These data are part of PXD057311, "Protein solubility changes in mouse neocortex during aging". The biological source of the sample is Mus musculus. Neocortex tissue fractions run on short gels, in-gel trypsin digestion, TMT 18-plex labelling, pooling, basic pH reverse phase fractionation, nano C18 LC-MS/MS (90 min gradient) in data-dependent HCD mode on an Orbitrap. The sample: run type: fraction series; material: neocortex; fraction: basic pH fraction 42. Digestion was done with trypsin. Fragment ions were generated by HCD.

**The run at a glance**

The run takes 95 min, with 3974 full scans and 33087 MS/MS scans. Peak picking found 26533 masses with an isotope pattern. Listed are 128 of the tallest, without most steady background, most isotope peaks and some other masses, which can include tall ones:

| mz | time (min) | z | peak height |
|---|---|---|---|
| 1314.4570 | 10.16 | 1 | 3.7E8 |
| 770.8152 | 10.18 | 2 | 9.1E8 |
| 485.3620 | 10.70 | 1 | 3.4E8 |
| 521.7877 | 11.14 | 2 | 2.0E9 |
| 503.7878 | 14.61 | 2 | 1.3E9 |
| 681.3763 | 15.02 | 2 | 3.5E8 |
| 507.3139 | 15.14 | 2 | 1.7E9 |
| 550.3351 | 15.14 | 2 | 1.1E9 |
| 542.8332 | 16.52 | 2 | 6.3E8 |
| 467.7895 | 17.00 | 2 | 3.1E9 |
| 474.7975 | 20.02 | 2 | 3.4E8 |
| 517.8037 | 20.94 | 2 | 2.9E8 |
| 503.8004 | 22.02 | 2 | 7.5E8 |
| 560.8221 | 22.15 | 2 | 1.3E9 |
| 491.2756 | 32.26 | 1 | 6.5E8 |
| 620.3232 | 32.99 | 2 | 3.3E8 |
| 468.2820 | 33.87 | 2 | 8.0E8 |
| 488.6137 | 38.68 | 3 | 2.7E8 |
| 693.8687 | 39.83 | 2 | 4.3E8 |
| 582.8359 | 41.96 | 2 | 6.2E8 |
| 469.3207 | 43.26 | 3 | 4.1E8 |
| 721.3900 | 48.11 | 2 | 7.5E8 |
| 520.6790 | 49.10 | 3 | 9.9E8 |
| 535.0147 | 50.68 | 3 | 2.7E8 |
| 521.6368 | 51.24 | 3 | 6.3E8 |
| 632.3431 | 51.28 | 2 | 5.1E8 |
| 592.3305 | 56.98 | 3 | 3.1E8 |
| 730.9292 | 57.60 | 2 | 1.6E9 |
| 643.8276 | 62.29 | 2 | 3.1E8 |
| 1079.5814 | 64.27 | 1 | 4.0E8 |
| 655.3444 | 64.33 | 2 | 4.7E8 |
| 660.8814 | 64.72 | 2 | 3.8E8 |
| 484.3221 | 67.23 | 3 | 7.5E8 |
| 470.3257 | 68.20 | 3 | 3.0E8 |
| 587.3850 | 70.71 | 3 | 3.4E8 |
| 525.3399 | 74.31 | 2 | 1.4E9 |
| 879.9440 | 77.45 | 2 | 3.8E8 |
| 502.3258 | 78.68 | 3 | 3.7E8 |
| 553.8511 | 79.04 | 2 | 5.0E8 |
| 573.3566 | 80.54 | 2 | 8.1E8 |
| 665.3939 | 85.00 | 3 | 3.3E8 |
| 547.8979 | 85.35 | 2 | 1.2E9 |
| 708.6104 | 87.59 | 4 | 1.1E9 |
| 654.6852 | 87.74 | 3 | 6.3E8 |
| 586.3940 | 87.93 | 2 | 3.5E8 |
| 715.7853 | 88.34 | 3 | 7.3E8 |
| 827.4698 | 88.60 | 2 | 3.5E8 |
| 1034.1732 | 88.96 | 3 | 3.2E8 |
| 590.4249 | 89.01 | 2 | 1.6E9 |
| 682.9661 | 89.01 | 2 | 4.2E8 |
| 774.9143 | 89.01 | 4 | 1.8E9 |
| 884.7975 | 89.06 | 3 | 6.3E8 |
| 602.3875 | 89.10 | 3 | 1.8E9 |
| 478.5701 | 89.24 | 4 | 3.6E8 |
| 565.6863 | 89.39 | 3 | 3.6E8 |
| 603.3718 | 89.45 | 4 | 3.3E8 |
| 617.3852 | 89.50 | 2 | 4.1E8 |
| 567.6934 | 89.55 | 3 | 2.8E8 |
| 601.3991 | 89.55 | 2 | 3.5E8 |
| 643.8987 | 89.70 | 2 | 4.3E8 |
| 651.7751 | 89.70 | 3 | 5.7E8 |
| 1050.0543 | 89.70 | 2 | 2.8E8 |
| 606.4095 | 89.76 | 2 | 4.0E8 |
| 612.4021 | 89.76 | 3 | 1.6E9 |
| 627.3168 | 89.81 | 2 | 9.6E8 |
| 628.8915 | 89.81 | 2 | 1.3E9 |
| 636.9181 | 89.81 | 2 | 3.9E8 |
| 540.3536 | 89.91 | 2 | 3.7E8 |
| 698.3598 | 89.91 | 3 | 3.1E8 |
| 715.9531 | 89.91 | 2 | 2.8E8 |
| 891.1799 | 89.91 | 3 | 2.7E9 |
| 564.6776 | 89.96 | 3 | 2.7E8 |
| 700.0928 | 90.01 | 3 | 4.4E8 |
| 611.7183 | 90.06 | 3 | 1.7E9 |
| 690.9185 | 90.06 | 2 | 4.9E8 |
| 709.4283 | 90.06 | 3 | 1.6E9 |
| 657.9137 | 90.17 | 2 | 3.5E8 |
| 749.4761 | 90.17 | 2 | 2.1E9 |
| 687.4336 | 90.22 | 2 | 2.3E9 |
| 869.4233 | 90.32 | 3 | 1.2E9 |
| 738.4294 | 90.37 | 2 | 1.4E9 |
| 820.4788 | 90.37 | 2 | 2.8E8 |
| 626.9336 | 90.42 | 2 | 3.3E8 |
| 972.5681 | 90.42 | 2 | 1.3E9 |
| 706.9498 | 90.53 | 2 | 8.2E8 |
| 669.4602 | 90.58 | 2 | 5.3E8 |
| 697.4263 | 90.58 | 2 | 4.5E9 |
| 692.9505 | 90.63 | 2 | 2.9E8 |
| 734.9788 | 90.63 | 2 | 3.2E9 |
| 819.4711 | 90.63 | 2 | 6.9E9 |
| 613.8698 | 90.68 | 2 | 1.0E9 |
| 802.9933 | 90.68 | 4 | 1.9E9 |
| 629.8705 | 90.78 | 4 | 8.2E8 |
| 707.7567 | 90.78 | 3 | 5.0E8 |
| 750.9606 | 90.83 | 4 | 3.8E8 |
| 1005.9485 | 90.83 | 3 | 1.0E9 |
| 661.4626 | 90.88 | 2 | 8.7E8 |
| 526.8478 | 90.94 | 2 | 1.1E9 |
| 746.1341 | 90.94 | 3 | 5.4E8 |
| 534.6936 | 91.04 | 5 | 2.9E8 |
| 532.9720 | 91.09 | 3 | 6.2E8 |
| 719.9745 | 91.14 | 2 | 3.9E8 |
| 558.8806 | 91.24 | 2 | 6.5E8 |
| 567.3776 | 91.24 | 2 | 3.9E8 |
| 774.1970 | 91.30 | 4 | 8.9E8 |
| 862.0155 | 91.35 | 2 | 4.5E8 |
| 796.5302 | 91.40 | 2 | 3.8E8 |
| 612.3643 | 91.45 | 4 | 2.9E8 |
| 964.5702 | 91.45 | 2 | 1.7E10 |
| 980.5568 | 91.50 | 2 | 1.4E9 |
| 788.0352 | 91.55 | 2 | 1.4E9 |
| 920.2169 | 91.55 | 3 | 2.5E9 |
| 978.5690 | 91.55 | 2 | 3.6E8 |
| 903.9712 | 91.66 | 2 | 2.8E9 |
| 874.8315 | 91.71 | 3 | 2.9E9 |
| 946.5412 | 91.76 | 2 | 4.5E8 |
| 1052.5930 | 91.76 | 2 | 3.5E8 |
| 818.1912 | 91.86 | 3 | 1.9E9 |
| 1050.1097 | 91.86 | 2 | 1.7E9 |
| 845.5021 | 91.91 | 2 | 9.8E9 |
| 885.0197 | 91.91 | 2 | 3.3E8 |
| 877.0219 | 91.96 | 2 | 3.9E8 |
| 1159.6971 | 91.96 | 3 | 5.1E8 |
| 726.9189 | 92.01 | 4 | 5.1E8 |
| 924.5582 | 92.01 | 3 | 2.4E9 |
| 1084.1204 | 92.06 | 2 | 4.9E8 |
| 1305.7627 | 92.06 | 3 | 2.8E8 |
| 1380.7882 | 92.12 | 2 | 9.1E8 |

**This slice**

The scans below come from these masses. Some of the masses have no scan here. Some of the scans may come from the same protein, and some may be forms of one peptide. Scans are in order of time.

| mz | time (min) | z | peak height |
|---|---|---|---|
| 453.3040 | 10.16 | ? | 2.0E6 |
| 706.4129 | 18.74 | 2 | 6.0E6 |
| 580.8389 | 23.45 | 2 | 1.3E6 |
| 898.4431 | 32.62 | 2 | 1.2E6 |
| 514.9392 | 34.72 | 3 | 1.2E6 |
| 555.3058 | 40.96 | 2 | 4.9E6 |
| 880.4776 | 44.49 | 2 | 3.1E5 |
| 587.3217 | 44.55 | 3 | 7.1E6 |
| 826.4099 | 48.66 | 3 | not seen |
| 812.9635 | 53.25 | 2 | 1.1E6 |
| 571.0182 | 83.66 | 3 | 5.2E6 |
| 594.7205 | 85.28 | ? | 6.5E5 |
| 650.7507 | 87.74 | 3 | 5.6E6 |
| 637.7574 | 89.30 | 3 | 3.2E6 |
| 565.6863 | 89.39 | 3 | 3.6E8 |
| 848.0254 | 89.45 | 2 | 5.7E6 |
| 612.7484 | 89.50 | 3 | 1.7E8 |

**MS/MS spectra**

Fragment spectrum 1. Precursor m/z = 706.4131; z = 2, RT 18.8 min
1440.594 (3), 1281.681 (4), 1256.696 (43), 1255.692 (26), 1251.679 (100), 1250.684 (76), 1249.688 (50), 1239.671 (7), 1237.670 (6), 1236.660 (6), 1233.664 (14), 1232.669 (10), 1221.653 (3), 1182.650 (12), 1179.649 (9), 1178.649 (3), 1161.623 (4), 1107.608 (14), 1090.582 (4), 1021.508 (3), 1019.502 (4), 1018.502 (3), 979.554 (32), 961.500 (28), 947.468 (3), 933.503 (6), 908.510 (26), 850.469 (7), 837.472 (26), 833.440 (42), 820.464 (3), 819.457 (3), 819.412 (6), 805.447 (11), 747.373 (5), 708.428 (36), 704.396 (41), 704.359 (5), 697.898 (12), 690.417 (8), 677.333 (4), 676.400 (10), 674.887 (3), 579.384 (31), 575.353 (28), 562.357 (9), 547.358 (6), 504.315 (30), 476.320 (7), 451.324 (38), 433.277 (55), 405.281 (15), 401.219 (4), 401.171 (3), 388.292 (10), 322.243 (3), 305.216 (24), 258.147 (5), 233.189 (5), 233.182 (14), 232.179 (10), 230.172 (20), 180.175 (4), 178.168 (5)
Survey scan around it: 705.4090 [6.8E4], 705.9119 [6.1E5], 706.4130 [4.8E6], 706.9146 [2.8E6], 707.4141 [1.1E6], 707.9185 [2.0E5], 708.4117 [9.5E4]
Best candidate: [TMTpro]-QAAEEQK[TMTpro]
Reliability: 99%
Source protein: Cytochrome c oxidase assembly protein COX14 (Cox14, Q8BH51)
Labelled peaks: 305.216 is intact tag, 401.171 is int. AAEE, 405.281 is a1, 433.277 is b1, 451.324 is y1, 476.320 is a2, 504.315 is b2, 547.358 is a3, 562.357 is y2-NH3, 575.353 is b3, 579.384 is y2, 676.400 is a4, 690.417 is y3-H2O, 697.898 is precursor-NH3²⁺, 704.396 is b4, 708.428 is y3, 805.447 is a5, 819.457 is y4-H2O, 820.464 is y4-H2O+i, 833.440 is b5, 837.472 is y4, 908.510 is y5, 933.503 is a6, 961.500 is b6, 979.554 is y6

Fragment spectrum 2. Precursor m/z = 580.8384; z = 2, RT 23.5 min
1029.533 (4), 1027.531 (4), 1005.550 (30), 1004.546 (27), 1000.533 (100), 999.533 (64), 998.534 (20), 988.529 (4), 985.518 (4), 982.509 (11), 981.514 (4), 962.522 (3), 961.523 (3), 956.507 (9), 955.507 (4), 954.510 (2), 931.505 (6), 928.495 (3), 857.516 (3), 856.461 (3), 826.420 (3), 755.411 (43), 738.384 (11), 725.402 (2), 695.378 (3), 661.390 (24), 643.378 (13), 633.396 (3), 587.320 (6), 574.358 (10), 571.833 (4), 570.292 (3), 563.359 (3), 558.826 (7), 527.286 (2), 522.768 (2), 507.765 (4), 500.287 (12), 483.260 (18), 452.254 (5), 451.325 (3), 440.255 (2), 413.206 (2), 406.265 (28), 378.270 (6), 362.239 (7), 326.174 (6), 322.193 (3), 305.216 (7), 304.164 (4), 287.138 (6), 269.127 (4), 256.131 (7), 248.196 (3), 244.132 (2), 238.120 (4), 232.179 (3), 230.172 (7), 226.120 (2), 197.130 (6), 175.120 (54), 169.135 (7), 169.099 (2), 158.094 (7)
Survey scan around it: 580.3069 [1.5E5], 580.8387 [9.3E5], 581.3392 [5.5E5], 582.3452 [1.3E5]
Best candidate: [TMTpro]-TPASPVER
Reliability: 99%
Source protein: Rho GTPase-activating protein 33 (Arhgap33, Q80YF9)
Labelled peaks: 158.094 is y1-NH3, 175.120 is y1, 238.120 is int. PAS-H2O, 256.131 is int. PAS, 287.138 is y2-NH3, 304.164 is y2, 305.216 is intact tag, 326.174 is int. PVE, 378.270 is a1, 406.265 is b1, 413.206 is int. SPVE, 452.254 is int. PASPV, 483.260 is y4-NH3, 500.287 is y4, 570.292 is y5-NH3, 571.833 is precursor-H2O²⁺, 574.358 is b3, 587.320 is y5, 633.396 is a4, 643.378 is b4-H2O, 661.390 is b4, 738.384 is y7-NH3, 755.411 is y7, 857.516 is b6

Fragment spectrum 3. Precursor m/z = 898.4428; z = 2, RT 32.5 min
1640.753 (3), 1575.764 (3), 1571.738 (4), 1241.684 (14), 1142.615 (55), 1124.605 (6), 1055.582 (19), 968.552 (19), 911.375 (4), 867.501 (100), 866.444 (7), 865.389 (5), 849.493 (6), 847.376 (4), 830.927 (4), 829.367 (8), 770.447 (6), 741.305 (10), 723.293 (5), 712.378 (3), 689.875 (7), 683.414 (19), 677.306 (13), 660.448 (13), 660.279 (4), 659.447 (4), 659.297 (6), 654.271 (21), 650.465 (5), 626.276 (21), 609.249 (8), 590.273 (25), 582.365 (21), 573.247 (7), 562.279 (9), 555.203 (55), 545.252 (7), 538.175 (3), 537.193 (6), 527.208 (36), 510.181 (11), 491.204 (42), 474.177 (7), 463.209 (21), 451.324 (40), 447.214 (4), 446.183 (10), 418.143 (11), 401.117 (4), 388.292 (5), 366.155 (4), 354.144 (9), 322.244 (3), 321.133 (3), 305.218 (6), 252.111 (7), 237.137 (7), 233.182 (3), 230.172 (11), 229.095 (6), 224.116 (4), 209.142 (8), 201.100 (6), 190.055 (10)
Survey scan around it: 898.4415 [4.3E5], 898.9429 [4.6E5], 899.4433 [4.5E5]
Best candidate: [Acetyl]-M[Oxidation]NNHVSSTPSTMK[TMTpro]
Reliability: 99%
Source protein: Fatty acid CoA ligase Acsl3 (Acsl3, Q9CZW4)
Labelled peaks: 190.055 is b1, 201.100 is int. NN-CO, 209.142 is int. HV-CO, 224.116 is int. NH-CO, 229.095 is int. NN, 237.137 is int. HV, 252.111 is int. NH, 305.218 is intact tag, 354.144 is b3-CH4SO, 366.155 is int. NNH, 401.117 is b3-NH3, 418.143 is b3, 451.324 is y1, 491.204 is b4-CH4SO, 527.208 is a4, 537.193 is b4-H2O, 538.175 is b4-NH3, 555.203 is b4, 582.365 is y2, 590.273 is b5-CH4SO, 626.276 is a5, 654.271 is b5, 677.306 is b6-CH4SO, 683.414 is y3, 689.875 is y10²⁺, 723.293 is b6-H2O, 741.305 is b6, 770.447 is y4, 849.493 is y5-H2O, 865.389 is b8-CH4SO, 866.444 is precursor-CH4SO²⁺, 867.501 is y5, 911.375 is b8-H2O, 968.552 is y6, 1055.582 is y7, 1124.605 is y8-H2O, 1142.615 is y8, 1241.684 is y9

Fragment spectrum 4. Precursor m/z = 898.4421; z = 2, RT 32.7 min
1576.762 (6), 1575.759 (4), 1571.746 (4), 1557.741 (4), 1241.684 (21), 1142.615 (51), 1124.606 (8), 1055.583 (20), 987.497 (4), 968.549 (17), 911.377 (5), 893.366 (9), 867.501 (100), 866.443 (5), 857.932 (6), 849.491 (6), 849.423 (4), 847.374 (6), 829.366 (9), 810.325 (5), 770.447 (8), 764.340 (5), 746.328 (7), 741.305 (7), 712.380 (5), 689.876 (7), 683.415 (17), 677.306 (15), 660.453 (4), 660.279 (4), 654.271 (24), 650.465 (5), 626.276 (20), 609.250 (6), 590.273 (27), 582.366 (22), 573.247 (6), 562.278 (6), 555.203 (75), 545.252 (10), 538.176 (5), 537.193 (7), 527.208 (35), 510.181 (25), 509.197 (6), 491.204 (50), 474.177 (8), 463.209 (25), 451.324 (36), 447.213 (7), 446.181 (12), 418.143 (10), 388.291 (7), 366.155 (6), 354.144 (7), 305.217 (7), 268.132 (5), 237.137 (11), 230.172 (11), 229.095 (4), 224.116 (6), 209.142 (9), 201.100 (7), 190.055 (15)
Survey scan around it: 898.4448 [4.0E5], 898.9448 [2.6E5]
Same precursor as scan 3 and at about the same time. Shared peaks include scan 3's y3, y4, y5, y6, y7, y8, y9 and y10²⁺.
Best candidate: [Acetyl]-M[Oxidation]NNHVSSTPSTMK[TMTpro]
Reliability: 99%
Source protein: Fatty acid CoA ligase Acsl3 (Acsl3, Q9CZW4)
Labelled peaks: 190.055 is b1, 201.100 is int. NN-CO, 209.142 is int. HV-CO, 229.095 is int. NN, 237.137 is int. HV, 305.217 is intact tag, 354.144 is b3-CH4SO, 366.155 is int. NNH, 418.143 is b3, 451.324 is y1, 491.204 is b4-CH4SO, 527.208 is a4, 537.193 is b4-H2O, 538.176 is b4-NH3, 555.203 is b4, 582.366 is y2, 590.273 is b5-CH4SO, 626.276 is a5, 654.271 is b5, 677.306 is b6-CH4SO, 683.415 is y3, 689.876 is y10²⁺, 741.305 is b6, 764.340 is b7-CH4SO, 770.447 is y4, 810.325 is b7-H2O, 849.491 is y5-H2O, 866.443 is precursor-CH4SO²⁺, 867.501 is y5, 911.377 is b8-H2O, 968.549 is y6, 1055.583 is y7, 1124.606 is y8-H2O, 1142.615 is y8, 1241.684 is y9

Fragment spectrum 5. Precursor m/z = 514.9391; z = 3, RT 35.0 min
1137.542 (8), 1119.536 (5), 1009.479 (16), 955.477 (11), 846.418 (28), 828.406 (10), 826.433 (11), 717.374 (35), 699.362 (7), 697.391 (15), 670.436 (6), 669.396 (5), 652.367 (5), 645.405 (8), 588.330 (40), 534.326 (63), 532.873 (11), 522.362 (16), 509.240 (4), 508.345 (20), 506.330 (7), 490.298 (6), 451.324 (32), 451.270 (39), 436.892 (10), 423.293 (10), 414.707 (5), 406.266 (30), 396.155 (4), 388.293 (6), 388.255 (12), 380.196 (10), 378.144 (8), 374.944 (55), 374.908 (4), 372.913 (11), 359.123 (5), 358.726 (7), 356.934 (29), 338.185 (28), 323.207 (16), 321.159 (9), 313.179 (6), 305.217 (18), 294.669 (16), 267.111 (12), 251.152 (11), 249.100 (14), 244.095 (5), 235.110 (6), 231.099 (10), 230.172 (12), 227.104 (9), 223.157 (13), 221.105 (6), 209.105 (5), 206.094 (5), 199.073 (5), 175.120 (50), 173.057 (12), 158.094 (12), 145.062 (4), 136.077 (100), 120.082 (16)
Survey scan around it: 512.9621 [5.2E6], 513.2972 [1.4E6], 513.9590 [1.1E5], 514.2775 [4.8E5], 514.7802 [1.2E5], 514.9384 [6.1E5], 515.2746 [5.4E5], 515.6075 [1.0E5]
Best candidate: [TMTpro]-TQYEEHIYR
Reliability: 99%
Source protein: Paired amphipathic helix protein Sin3a (Sin3a, Q60520)
Labelled peaks: 136.077 is imm(Y), 158.094 is y1-NH3, 175.120 is y1, 223.157 is int. HI-CO, 249.100 is int. EH-H2O, 251.152 is int. HI, 267.111 is int. EH, 294.669 is y4²⁺, 305.217 is intact tag, 321.159 is y2-NH3, 338.185 is y2, 378.144 is int. EEH-H2O, 380.196 is int. EHI, 396.155 is int. EEH, 406.266 is b1, 414.707 is y6-H2O²⁺, 451.270 is y3, 506.330 is a2, 509.240 is int. EEHI, 534.326 is b2, 588.330 is y4, 669.396 is a3, 697.391 is b3, 699.362 is y5-H2O, 717.374 is y5, 826.433 is b4, 828.406 is y6-H2O, 846.418 is y6, 955.477 is b5, 1009.479 is y7, 1119.536 is y8-H2O, 1137.542 is y8

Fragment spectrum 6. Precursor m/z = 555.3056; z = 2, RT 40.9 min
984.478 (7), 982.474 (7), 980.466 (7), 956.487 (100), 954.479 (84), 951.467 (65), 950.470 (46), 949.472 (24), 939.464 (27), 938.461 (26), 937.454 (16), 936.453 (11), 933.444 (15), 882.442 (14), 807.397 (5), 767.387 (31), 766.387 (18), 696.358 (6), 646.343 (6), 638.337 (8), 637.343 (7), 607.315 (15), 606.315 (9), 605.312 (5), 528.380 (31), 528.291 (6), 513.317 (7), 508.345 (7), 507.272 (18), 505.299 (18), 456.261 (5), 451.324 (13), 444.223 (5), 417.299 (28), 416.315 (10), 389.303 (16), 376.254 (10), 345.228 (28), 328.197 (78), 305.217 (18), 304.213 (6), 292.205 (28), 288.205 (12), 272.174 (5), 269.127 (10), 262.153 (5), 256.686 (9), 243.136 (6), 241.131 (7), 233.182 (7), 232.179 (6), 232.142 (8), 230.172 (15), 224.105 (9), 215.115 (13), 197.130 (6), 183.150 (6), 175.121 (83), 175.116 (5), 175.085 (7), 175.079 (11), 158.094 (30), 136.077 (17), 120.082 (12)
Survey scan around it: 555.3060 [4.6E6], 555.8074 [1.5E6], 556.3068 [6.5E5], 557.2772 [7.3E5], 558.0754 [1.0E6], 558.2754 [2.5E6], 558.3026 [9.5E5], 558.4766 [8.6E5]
Best candidate: [TMTpro]-AEMEIGR
Reliability: 60%
Lower-ranked matches: [TMTpro]-AEMELGR - 35%
The I/L forms fit the peaks equally well.
Source protein: Neuronal membrane glycoprotein M6-b (Gpm6b, P35803) (or a close relative)
Labelled peaks (first sequence): 158.094 is y1-NH3, 175.121 is y1, 215.115 is y2-NH3, 232.142 is y2, 305.217 is intact tag, 328.197 is y3-NH3, 345.228 is y3, 376.254 is b1, 456.261 is y4-H2O, 505.299 is b2, 605.312 is y5

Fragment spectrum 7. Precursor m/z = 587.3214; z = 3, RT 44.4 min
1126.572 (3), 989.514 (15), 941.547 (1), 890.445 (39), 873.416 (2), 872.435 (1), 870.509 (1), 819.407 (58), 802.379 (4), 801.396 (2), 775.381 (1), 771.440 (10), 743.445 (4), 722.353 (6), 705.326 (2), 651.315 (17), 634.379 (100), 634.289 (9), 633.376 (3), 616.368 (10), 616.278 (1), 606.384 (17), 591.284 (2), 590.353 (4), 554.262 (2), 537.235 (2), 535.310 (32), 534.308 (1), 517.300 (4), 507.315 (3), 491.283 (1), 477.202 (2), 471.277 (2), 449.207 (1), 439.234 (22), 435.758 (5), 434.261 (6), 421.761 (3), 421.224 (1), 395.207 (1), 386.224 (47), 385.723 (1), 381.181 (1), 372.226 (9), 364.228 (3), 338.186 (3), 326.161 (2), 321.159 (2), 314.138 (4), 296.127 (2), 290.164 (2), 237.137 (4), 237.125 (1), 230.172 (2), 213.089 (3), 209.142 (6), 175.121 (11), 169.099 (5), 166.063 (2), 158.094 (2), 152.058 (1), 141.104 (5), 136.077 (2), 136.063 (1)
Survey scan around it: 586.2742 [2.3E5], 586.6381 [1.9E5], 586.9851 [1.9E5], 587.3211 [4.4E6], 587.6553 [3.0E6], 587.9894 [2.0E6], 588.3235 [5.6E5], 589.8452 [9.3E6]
Best candidate: [TMTpro]-ETVHVAPAPDTYR
Reliability: 99%
Source protein: Ethanolamine-phosphate phospho-lyase (Etnppl, Q8BWU8)
Labelled peaks: 136.077 is imm(Y), 141.104 is int. AP-CO, 158.094 is y1-NH3, 169.099 is int. AP, 175.121 is y1, 209.142 is int. VH-CO, 213.089 is int. PD, 237.137 is int. VH, 296.127 is int. PDT-H2O, 314.138 is int. PDT, 321.159 is y2-NH3, 326.161 is y5²⁺, 338.186 is y2, 381.181 is int. PAPD, 386.224 is b4²⁺, 421.224 is y3-H2O, 434.261 is b1, 435.758 is b5²⁺, 439.234 is y3, 471.277 is b6²⁺, 477.202 is int. PDTY, 507.315 is a2, 517.300 is b2-H2O, 535.310 is b2, 537.235 is y4-NH3, 554.262 is y4, 606.384 is a3, 616.368 is b3-H2O, 634.289 is y5-NH3, 634.379 is b3, 651.315 is y5, 705.326 is y6-NH3, 722.353 is y6, 743.445 is a4, 771.440 is b4, 801.396 is y7-H2O, 802.379 is y7-NH3, 819.407 is y7, 870.509 is b5, 872.435 is y8-H2O, 873.416 is y8-NH3, 890.445 is y8, 941.547 is b6, 989.514 is y9, 1126.572 is y10

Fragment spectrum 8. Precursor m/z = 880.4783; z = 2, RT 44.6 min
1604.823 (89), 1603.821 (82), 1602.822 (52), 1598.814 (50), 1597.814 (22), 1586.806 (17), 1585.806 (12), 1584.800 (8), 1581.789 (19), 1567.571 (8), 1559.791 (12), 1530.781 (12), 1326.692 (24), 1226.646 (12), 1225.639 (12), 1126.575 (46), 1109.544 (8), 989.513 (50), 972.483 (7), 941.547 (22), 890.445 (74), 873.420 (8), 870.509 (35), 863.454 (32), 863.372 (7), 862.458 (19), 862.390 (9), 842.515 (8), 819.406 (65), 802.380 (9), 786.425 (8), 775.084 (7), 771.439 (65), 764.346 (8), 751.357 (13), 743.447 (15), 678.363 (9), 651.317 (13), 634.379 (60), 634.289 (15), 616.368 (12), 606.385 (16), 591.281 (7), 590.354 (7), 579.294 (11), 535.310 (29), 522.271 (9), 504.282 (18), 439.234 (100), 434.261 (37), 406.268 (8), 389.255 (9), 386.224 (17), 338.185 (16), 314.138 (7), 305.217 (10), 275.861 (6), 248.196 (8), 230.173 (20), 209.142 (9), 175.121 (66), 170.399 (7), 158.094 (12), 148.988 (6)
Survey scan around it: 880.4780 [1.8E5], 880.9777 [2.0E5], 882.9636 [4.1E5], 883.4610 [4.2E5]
The same neutral mass as scan 7, at another charge and at about the same time. The peaks in common include scan 7's y1, y2, y3, y5, y7, y8, y9 and y10.
Best candidate: [TMTpro]-ETVHVAPAPDTYR
Reliability: 99%
Source protein: Ethanolamine-phosphate phospho-lyase (Etnppl, Q8BWU8)
Labelled peaks: 158.094 is y1-NH3, 175.121 is y1, 305.217 is intact tag, 314.138 is int. PDT, 338.185 is y2, 406.268 is a1, 434.261 is b1, 439.234 is y3, 535.310 is b2, 606.385 is a3, 616.368 is b3-H2O, 634.289 is y5-NH3, 634.379 is b3, 651.317 is y5, 743.447 is a4, 771.439 is b4, 802.380 is y7-NH3, 819.406 is y7, 842.515 is a5, 870.509 is b5, 873.420 is y8-NH3, 890.445 is y8, 941.547 is b6, 972.483 is y9-NH3, 989.513 is y9, 1109.544 is y10-NH3, 1126.575 is y10, 1225.639 is y11, 1226.646 is y11+i, 1326.692 is y12

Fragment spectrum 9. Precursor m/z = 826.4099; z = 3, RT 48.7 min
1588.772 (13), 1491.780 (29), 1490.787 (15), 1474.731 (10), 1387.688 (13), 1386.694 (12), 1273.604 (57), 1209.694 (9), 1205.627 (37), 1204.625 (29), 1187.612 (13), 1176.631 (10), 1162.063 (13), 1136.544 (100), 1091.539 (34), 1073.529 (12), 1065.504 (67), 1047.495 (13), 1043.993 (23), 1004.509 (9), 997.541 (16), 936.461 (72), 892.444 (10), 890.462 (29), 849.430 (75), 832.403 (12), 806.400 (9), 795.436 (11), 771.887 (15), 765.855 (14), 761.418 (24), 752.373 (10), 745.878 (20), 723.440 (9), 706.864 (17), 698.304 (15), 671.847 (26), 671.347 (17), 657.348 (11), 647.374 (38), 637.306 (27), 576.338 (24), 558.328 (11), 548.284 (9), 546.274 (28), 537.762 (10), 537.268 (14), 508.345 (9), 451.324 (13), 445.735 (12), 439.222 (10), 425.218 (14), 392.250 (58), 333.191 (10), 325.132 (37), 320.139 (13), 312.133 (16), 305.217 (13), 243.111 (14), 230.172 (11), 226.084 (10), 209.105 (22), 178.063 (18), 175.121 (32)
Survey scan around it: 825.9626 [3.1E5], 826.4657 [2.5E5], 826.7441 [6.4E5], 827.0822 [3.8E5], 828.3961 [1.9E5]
Best candidate: [TMTpro]-SPSANENSLHAESPGFSQASR
Reliability: 99%
Source protein: F-BAR and double SH3 domains protein 2 (Fchsd2, Q3USJ8)
Labelled peaks: 175.121 is y1, 209.105 is int. HA, 305.217 is intact tag, 333.191 is y3, 392.250 is b1, 425.218 is y8²⁺, 548.284 is y5, 558.328 is b3-H2O, 576.338 is b3, 637.306 is y12²⁺, 647.374 is b4, 671.347 is b10²⁺, 671.847 is b10²⁺+i, 706.864 is b11²⁺, 752.373 is y7, 761.418 is b5, 832.403 is y8-NH3, 849.430 is y8, 890.462 is b6, 936.461 is y9, 1004.509 is b7, 1047.495 is y10-H2O, 1065.504 is y10, 1073.529 is b8-H2O, 1091.539 is b8, 1136.544 is y11, 1176.631 is a9, 1204.625 is b9, 1205.627 is b9+i, 1273.604 is y12, 1386.694 is y13, 1387.688 is y13+i

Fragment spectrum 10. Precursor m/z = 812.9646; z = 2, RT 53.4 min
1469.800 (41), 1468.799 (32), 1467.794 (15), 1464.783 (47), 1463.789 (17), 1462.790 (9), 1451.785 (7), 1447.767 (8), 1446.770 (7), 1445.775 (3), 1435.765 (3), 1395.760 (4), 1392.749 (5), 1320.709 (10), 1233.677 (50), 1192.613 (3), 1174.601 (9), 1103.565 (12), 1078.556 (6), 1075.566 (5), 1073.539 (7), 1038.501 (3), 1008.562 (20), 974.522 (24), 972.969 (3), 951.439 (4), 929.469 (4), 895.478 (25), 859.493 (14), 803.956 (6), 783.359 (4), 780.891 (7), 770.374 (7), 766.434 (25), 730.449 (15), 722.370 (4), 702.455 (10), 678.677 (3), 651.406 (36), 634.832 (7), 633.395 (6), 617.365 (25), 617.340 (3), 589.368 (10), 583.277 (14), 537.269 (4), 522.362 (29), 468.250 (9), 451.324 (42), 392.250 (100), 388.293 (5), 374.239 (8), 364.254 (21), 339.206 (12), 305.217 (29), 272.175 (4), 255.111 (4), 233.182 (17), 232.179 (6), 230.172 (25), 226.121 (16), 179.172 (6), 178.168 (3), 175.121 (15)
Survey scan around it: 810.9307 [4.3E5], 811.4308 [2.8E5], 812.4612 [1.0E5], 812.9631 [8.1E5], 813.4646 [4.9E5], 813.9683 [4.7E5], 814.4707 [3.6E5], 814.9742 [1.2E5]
Best candidate: [TMTpro]-SPQLEDEAK[TMTpro]
Reliability: 99%
Source protein: Proenkephalin-A (Penk, P22005)
Labelled peaks: 226.121 is int. PQ, 305.217 is intact tag, 339.206 is int. PQL, 364.254 is a1, 392.250 is b1, 451.324 is y1, 468.250 is int. PQLE, 522.362 is y2, 583.277 is int. PQLED, 589.368 is a3, 617.340 is y8²⁺, 617.365 is b3, 633.395 is y3-H2O, 651.406 is y3, 702.455 is a4, 730.449 is b4, 766.434 is y4, 803.956 is precursor-H2O²⁺, 859.493 is b5, 895.478 is y5, 974.522 is b6, 1008.562 is y6, 1075.566 is a7, 1103.565 is b7, 1174.601 is b8, 1233.677 is y8

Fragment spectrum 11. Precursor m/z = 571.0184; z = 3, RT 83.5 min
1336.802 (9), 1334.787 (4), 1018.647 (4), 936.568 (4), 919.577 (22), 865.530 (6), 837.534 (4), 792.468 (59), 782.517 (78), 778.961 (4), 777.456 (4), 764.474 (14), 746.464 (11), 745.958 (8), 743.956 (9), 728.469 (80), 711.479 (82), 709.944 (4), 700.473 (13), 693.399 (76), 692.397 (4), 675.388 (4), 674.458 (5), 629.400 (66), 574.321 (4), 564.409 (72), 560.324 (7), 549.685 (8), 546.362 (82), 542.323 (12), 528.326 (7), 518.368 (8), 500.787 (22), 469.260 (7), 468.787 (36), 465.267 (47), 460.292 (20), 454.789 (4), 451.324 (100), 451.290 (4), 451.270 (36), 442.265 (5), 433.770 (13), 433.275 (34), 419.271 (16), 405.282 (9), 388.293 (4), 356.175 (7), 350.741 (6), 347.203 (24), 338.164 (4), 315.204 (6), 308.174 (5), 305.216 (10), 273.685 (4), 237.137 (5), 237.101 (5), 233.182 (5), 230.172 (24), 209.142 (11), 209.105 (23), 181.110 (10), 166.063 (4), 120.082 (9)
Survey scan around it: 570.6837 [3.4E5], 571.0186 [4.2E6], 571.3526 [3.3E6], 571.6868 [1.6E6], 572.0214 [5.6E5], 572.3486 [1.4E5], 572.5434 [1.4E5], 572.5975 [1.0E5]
Best candidate: [TMTpro]-QLM[Oxidation]VHAFIK[TMTpro]
Reliability: 99%
Source protein: Dual specificity mitogen-activated protein kinase kinase 1 (Map2k1, P31938)
Labelled peaks: 120.082 is imm(F), 181.110 is int. HA-CO, 209.105 is int. HA, 209.142 is int. VH-CO, 237.137 is int. VH, 305.216 is intact tag, 308.174 is int. VHA, 356.175 is int. HAF, 405.282 is a1, 433.275 is b1, 451.324 is y1, 460.292 is y5²⁺, 465.267 is b5²⁺, 469.260 is int. HAFI, 500.787 is b6²⁺, 518.368 is a2, 546.362 is b2, 549.685 is precursor-CH4SO³⁺, 564.409 is y2, 574.321 is b7²⁺, 629.400 is b3-CH4SO, 675.388 is b3-H2O, 693.399 is b3, 711.479 is y3, 728.469 is b4-CH4SO, 764.474 is a4, 782.517 is y4, 792.468 is b4, 865.530 is b5-CH4SO, 919.577 is y5, 936.568 is b6-CH4SO, 1018.647 is y6

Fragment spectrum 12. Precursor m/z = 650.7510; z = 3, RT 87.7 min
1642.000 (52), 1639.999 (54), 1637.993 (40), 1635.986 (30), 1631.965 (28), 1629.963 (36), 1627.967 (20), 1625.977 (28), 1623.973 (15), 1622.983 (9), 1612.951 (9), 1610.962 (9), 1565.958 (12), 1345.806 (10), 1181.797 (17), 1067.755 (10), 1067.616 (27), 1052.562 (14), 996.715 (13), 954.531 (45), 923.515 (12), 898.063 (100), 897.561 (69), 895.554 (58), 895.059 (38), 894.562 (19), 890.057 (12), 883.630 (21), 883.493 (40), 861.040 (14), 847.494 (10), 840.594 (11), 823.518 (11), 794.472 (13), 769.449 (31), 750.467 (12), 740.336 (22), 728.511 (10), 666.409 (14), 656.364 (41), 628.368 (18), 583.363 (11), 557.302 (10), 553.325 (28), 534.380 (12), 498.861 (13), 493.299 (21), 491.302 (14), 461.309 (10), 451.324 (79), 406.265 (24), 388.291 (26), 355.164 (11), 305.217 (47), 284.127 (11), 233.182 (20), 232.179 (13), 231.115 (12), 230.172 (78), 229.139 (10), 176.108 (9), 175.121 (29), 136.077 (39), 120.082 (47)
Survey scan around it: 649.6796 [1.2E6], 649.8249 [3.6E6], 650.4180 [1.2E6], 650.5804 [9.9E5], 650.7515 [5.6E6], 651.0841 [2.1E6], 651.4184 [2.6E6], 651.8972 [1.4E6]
Best candidate: [TMTpro]-TSYLNALK[TMTpro]K[TMTpro]
Reliability: 99%
Source protein: FERM domain-containing protein 4A (Frmd4a, Q8BIE6)
Labelled peaks: 136.077 is imm(Y), 305.217 is intact tag, 406.265 is b1, 451.324 is y1, 493.299 is b2, 498.861 is y3²⁺, 534.380 is y4²⁺, 628.368 is a3, 656.364 is b3, 750.467 is b8²⁺, 769.449 is b4, 883.493 is b5, 883.630 is y2, 954.531 is b6, 996.715 is y3, 1067.616 is b7, 1067.755 is y4, 1181.797 is y5

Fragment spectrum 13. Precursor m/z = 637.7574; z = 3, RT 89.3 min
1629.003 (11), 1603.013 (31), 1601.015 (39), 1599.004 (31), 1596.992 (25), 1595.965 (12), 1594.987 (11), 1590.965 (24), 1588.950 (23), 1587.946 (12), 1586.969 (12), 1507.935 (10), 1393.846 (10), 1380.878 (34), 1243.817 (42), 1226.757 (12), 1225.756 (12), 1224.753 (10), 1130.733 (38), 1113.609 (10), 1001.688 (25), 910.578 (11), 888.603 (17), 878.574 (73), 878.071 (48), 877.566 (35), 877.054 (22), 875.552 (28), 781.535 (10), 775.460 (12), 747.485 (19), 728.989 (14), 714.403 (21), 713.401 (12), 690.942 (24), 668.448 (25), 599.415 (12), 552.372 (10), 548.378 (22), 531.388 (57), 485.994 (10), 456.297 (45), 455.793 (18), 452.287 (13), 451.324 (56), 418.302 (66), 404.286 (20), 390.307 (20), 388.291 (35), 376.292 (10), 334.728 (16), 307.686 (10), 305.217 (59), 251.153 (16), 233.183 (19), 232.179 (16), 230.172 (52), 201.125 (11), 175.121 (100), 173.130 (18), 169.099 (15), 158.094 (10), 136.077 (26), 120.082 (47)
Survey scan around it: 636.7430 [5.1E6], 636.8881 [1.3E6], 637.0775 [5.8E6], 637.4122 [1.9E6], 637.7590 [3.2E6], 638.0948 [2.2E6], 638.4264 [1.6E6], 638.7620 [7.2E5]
Best candidate: [TMTpro]-LIHLEIK[TMTpro]PAIR
Reliability: 99%
Source protein: Dual specificity mitogen-activated protein kinase kinase 1 (Map2k1, P31938)
Labelled peaks: 158.094 is y1-NH3, 175.121 is y1, 305.217 is intact tag, 334.728 is b3²⁺, 390.307 is a1, 418.302 is b1, 455.793 is b5²⁺, 456.297 is y4, 531.388 is b2, 668.448 is b3, 690.942 is y9²⁺, 747.485 is y10²⁺, 781.535 is b4, 888.603 is y5, 910.578 is b5, 1001.688 is y6, 1130.733 is y7, 1243.817 is y8, 1380.878 is y9

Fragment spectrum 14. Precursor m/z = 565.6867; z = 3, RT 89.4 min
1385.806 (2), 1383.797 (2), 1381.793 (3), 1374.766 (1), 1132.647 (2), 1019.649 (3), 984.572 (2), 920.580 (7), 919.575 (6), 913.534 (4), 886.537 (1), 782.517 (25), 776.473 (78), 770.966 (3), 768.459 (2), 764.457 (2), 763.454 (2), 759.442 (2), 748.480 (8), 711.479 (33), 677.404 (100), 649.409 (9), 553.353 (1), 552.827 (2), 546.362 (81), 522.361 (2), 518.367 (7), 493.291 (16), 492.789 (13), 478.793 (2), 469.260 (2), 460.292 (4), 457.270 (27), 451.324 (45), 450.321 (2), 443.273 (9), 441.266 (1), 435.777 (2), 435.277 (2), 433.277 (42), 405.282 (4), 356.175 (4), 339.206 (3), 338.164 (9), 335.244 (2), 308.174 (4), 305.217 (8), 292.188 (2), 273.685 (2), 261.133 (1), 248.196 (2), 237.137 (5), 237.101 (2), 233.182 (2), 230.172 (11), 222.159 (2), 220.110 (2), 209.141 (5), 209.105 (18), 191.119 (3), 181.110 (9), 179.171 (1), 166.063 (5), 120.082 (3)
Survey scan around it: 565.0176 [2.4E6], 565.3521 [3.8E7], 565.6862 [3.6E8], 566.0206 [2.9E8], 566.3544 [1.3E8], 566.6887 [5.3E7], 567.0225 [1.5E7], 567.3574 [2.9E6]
Against scan 11, this peptide measures about 16.00 Da lighter. Shared peaks include that scan's b1, b2, y1, y3, y4, y5 and y5²⁺. Moved by the same mass, divided by the ion's charge: that scan's b3 to 677.404, b4 to 776.473, b5²⁺ to 457.270, b6²⁺ to 492.789.
Best candidate: [TMTpro]-QLMVHAFIK[TMTpro]
Reliability: 99%
Source protein: Dual specificity mitogen-activated protein kinase kinase 1 (Map2k1, P31938)
Labelled peaks: 120.082 is imm(F), 181.110 is int. HA-CO, 209.105 is int. HA, 209.141 is int. VH-CO, 237.137 is int. VH, 305.217 is intact tag, 308.174 is int. VHA, 356.175 is int. HAF, 405.282 is a1, 433.277 is b1, 451.324 is y1, 457.270 is b5²⁺, 460.292 is y5²⁺, 469.260 is int. HAFI, 492.789 is b6²⁺, 493.291 is b6²⁺+i, 518.367 is a2, 546.362 is b2, 649.409 is a3, 677.404 is b3, 711.479 is y3, 748.480 is a4, 759.442 is b4-NH3, 776.473 is b4, 782.517 is y4, 913.534 is b5, 919.575 is y5, 920.580 is y5+i, 984.572 is b6

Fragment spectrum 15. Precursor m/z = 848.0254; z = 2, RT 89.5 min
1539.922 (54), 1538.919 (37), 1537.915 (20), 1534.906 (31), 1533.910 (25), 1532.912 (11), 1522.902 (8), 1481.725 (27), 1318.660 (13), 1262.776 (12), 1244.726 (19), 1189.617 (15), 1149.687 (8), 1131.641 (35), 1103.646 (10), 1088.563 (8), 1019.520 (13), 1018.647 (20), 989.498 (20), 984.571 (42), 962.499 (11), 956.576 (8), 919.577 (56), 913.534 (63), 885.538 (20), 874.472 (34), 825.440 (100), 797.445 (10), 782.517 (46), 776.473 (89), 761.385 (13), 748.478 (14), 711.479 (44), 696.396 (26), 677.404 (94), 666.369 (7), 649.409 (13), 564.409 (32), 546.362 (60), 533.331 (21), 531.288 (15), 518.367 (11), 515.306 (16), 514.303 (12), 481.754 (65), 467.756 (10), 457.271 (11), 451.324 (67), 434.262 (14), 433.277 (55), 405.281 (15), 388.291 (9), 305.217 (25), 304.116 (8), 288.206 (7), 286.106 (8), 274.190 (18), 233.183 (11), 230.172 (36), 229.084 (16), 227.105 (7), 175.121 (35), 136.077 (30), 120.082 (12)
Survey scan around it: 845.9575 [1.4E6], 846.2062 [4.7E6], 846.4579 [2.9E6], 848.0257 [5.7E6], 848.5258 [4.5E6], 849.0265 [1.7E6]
Same neutral mass as scan 14, at another charge and at about the same time. The peaks in common include scan 14's b4, b5, b5²⁺, b6, y1, y3, y4 and y5.
Best candidate: [TMTpro]-QLMVHAFIK[TMTpro]
Reliability: 99%
Source protein: Dual specificity mitogen-activated protein kinase kinase 1 (Map2k1, P31938)
Labelled peaks: 120.082 is imm(F), 305.217 is intact tag, 405.281 is a1, 433.277 is b1, 451.324 is y1, 457.271 is b5²⁺, 518.367 is a2, 546.362 is b2, 564.409 is y2, 649.409 is a3, 677.404 is b3, 711.479 is y3, 748.478 is a4, 776.473 is b4, 782.517 is y4, 885.538 is a5, 913.534 is b5, 919.577 is y5, 956.576 is a6, 984.571 is b6, 1018.647 is y6, 1103.646 is a7, 1131.641 is b7, 1149.687 is y7, 1244.726 is b8, 1262.776 is y8

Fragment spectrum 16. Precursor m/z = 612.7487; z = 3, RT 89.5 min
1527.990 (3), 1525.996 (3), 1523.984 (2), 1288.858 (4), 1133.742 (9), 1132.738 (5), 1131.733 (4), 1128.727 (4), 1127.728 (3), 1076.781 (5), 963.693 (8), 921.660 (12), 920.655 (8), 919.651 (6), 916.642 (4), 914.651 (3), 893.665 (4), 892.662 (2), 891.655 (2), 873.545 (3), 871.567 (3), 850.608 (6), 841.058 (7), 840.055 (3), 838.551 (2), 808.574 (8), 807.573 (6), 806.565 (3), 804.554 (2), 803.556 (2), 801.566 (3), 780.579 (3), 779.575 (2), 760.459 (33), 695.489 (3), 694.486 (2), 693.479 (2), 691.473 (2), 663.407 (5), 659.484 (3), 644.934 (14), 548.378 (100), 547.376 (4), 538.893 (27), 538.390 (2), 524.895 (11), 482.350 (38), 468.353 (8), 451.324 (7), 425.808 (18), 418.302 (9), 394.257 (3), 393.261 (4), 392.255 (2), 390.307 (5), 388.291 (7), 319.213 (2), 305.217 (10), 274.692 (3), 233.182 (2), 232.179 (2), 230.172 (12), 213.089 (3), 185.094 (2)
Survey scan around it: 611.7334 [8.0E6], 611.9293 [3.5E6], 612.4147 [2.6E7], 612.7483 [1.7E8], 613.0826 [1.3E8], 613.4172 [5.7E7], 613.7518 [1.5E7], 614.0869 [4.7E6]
Best candidate: [TMTpro]-LK[TMTpro]LIPDPK[TMTpro]
Reliability: 99%
Source protein: Isoform Beta-II of Protein kinase C beta type (Prkcb, P68404-2) (or a close relative)
Labelled peaks: 185.094 is int. PD-CO, 213.089 is int. PD, 274.692 is y2²⁺, 305.217 is intact tag, 390.307 is a1, 418.302 is b1, 425.808 is b2²⁺, 451.324 is y1, 482.350 is b3²⁺, 538.893 is b4²⁺, 548.378 is y2, 644.934 is b6²⁺, 659.484 is int. K[TMTpro]LI, 663.407 is y3, 760.459 is y4, 850.608 is b2, 873.545 is y5, 963.693 is b3, 1076.781 is b4, 1288.858 is b6

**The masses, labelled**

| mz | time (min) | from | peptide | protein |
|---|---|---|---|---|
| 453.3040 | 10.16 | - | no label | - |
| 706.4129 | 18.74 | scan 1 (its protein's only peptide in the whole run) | [TMTpro]-QAAEEQK[TMTpro] | Cox14 (rests on one peptide) |
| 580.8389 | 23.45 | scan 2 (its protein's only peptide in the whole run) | [TMTpro]-TPASPVER | Arhgap33 (rests on one peptide) |
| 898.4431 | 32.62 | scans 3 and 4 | [Acetyl]-M[Oxidation]NNHVSSTPSTMK[TMTpro] | Acsl3 |
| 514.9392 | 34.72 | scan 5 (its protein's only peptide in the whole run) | [TMTpro]-TQYEEHIYR | Sin3a (rests on one peptide) |
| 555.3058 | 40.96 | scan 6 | [TMTpro]-AEMEIGR (I or L uncertain) | Gpm6b (or a close relative) |
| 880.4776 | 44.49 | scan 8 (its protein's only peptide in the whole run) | [TMTpro]-ETVHVAPAPDTYR | Etnppl (rests on one peptide) |
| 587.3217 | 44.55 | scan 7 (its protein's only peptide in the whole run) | [TMTpro]-ETVHVAPAPDTYR | Etnppl (rests on one peptide) |
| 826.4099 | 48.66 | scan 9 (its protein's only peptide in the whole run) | [TMTpro]-SPSANENSLHAESPGFSQASR | Fchsd2 (rests on one peptide) |
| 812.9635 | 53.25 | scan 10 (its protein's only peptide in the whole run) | [TMTpro]-SPQLEDEAK[TMTpro] | Penk (rests on one peptide) |
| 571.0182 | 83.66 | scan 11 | [TMTpro]-QLM[Oxidation]VHAFIK[TMTpro] | Map2k1 |
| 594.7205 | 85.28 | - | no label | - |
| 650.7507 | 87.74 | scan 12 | [TMTpro]-TSYLNALK[TMTpro]K[TMTpro] | Frmd4a |
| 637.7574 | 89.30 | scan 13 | [TMTpro]-LIHLEIK[TMTpro]PAIR | Map2k1 |
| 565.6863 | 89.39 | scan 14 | [TMTpro]-QLMVHAFIK[TMTpro] | Map2k1 |
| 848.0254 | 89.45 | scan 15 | [TMTpro]-QLMVHAFIK[TMTpro] | Map2k1 |
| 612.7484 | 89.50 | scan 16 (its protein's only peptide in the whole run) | [TMTpro]-LK[TMTpro]LIPDPK[TMTpro] | Prkcb (or a close relative) (rests on one peptide) |

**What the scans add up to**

- Scans 11, 13, 14 and 15: 2 peptides of Dual specificity mitogen-activated protein kinase kinase 1 (Map2k1, P31938). These scans cover residues 98-108 and 354-362 of its 393 residues.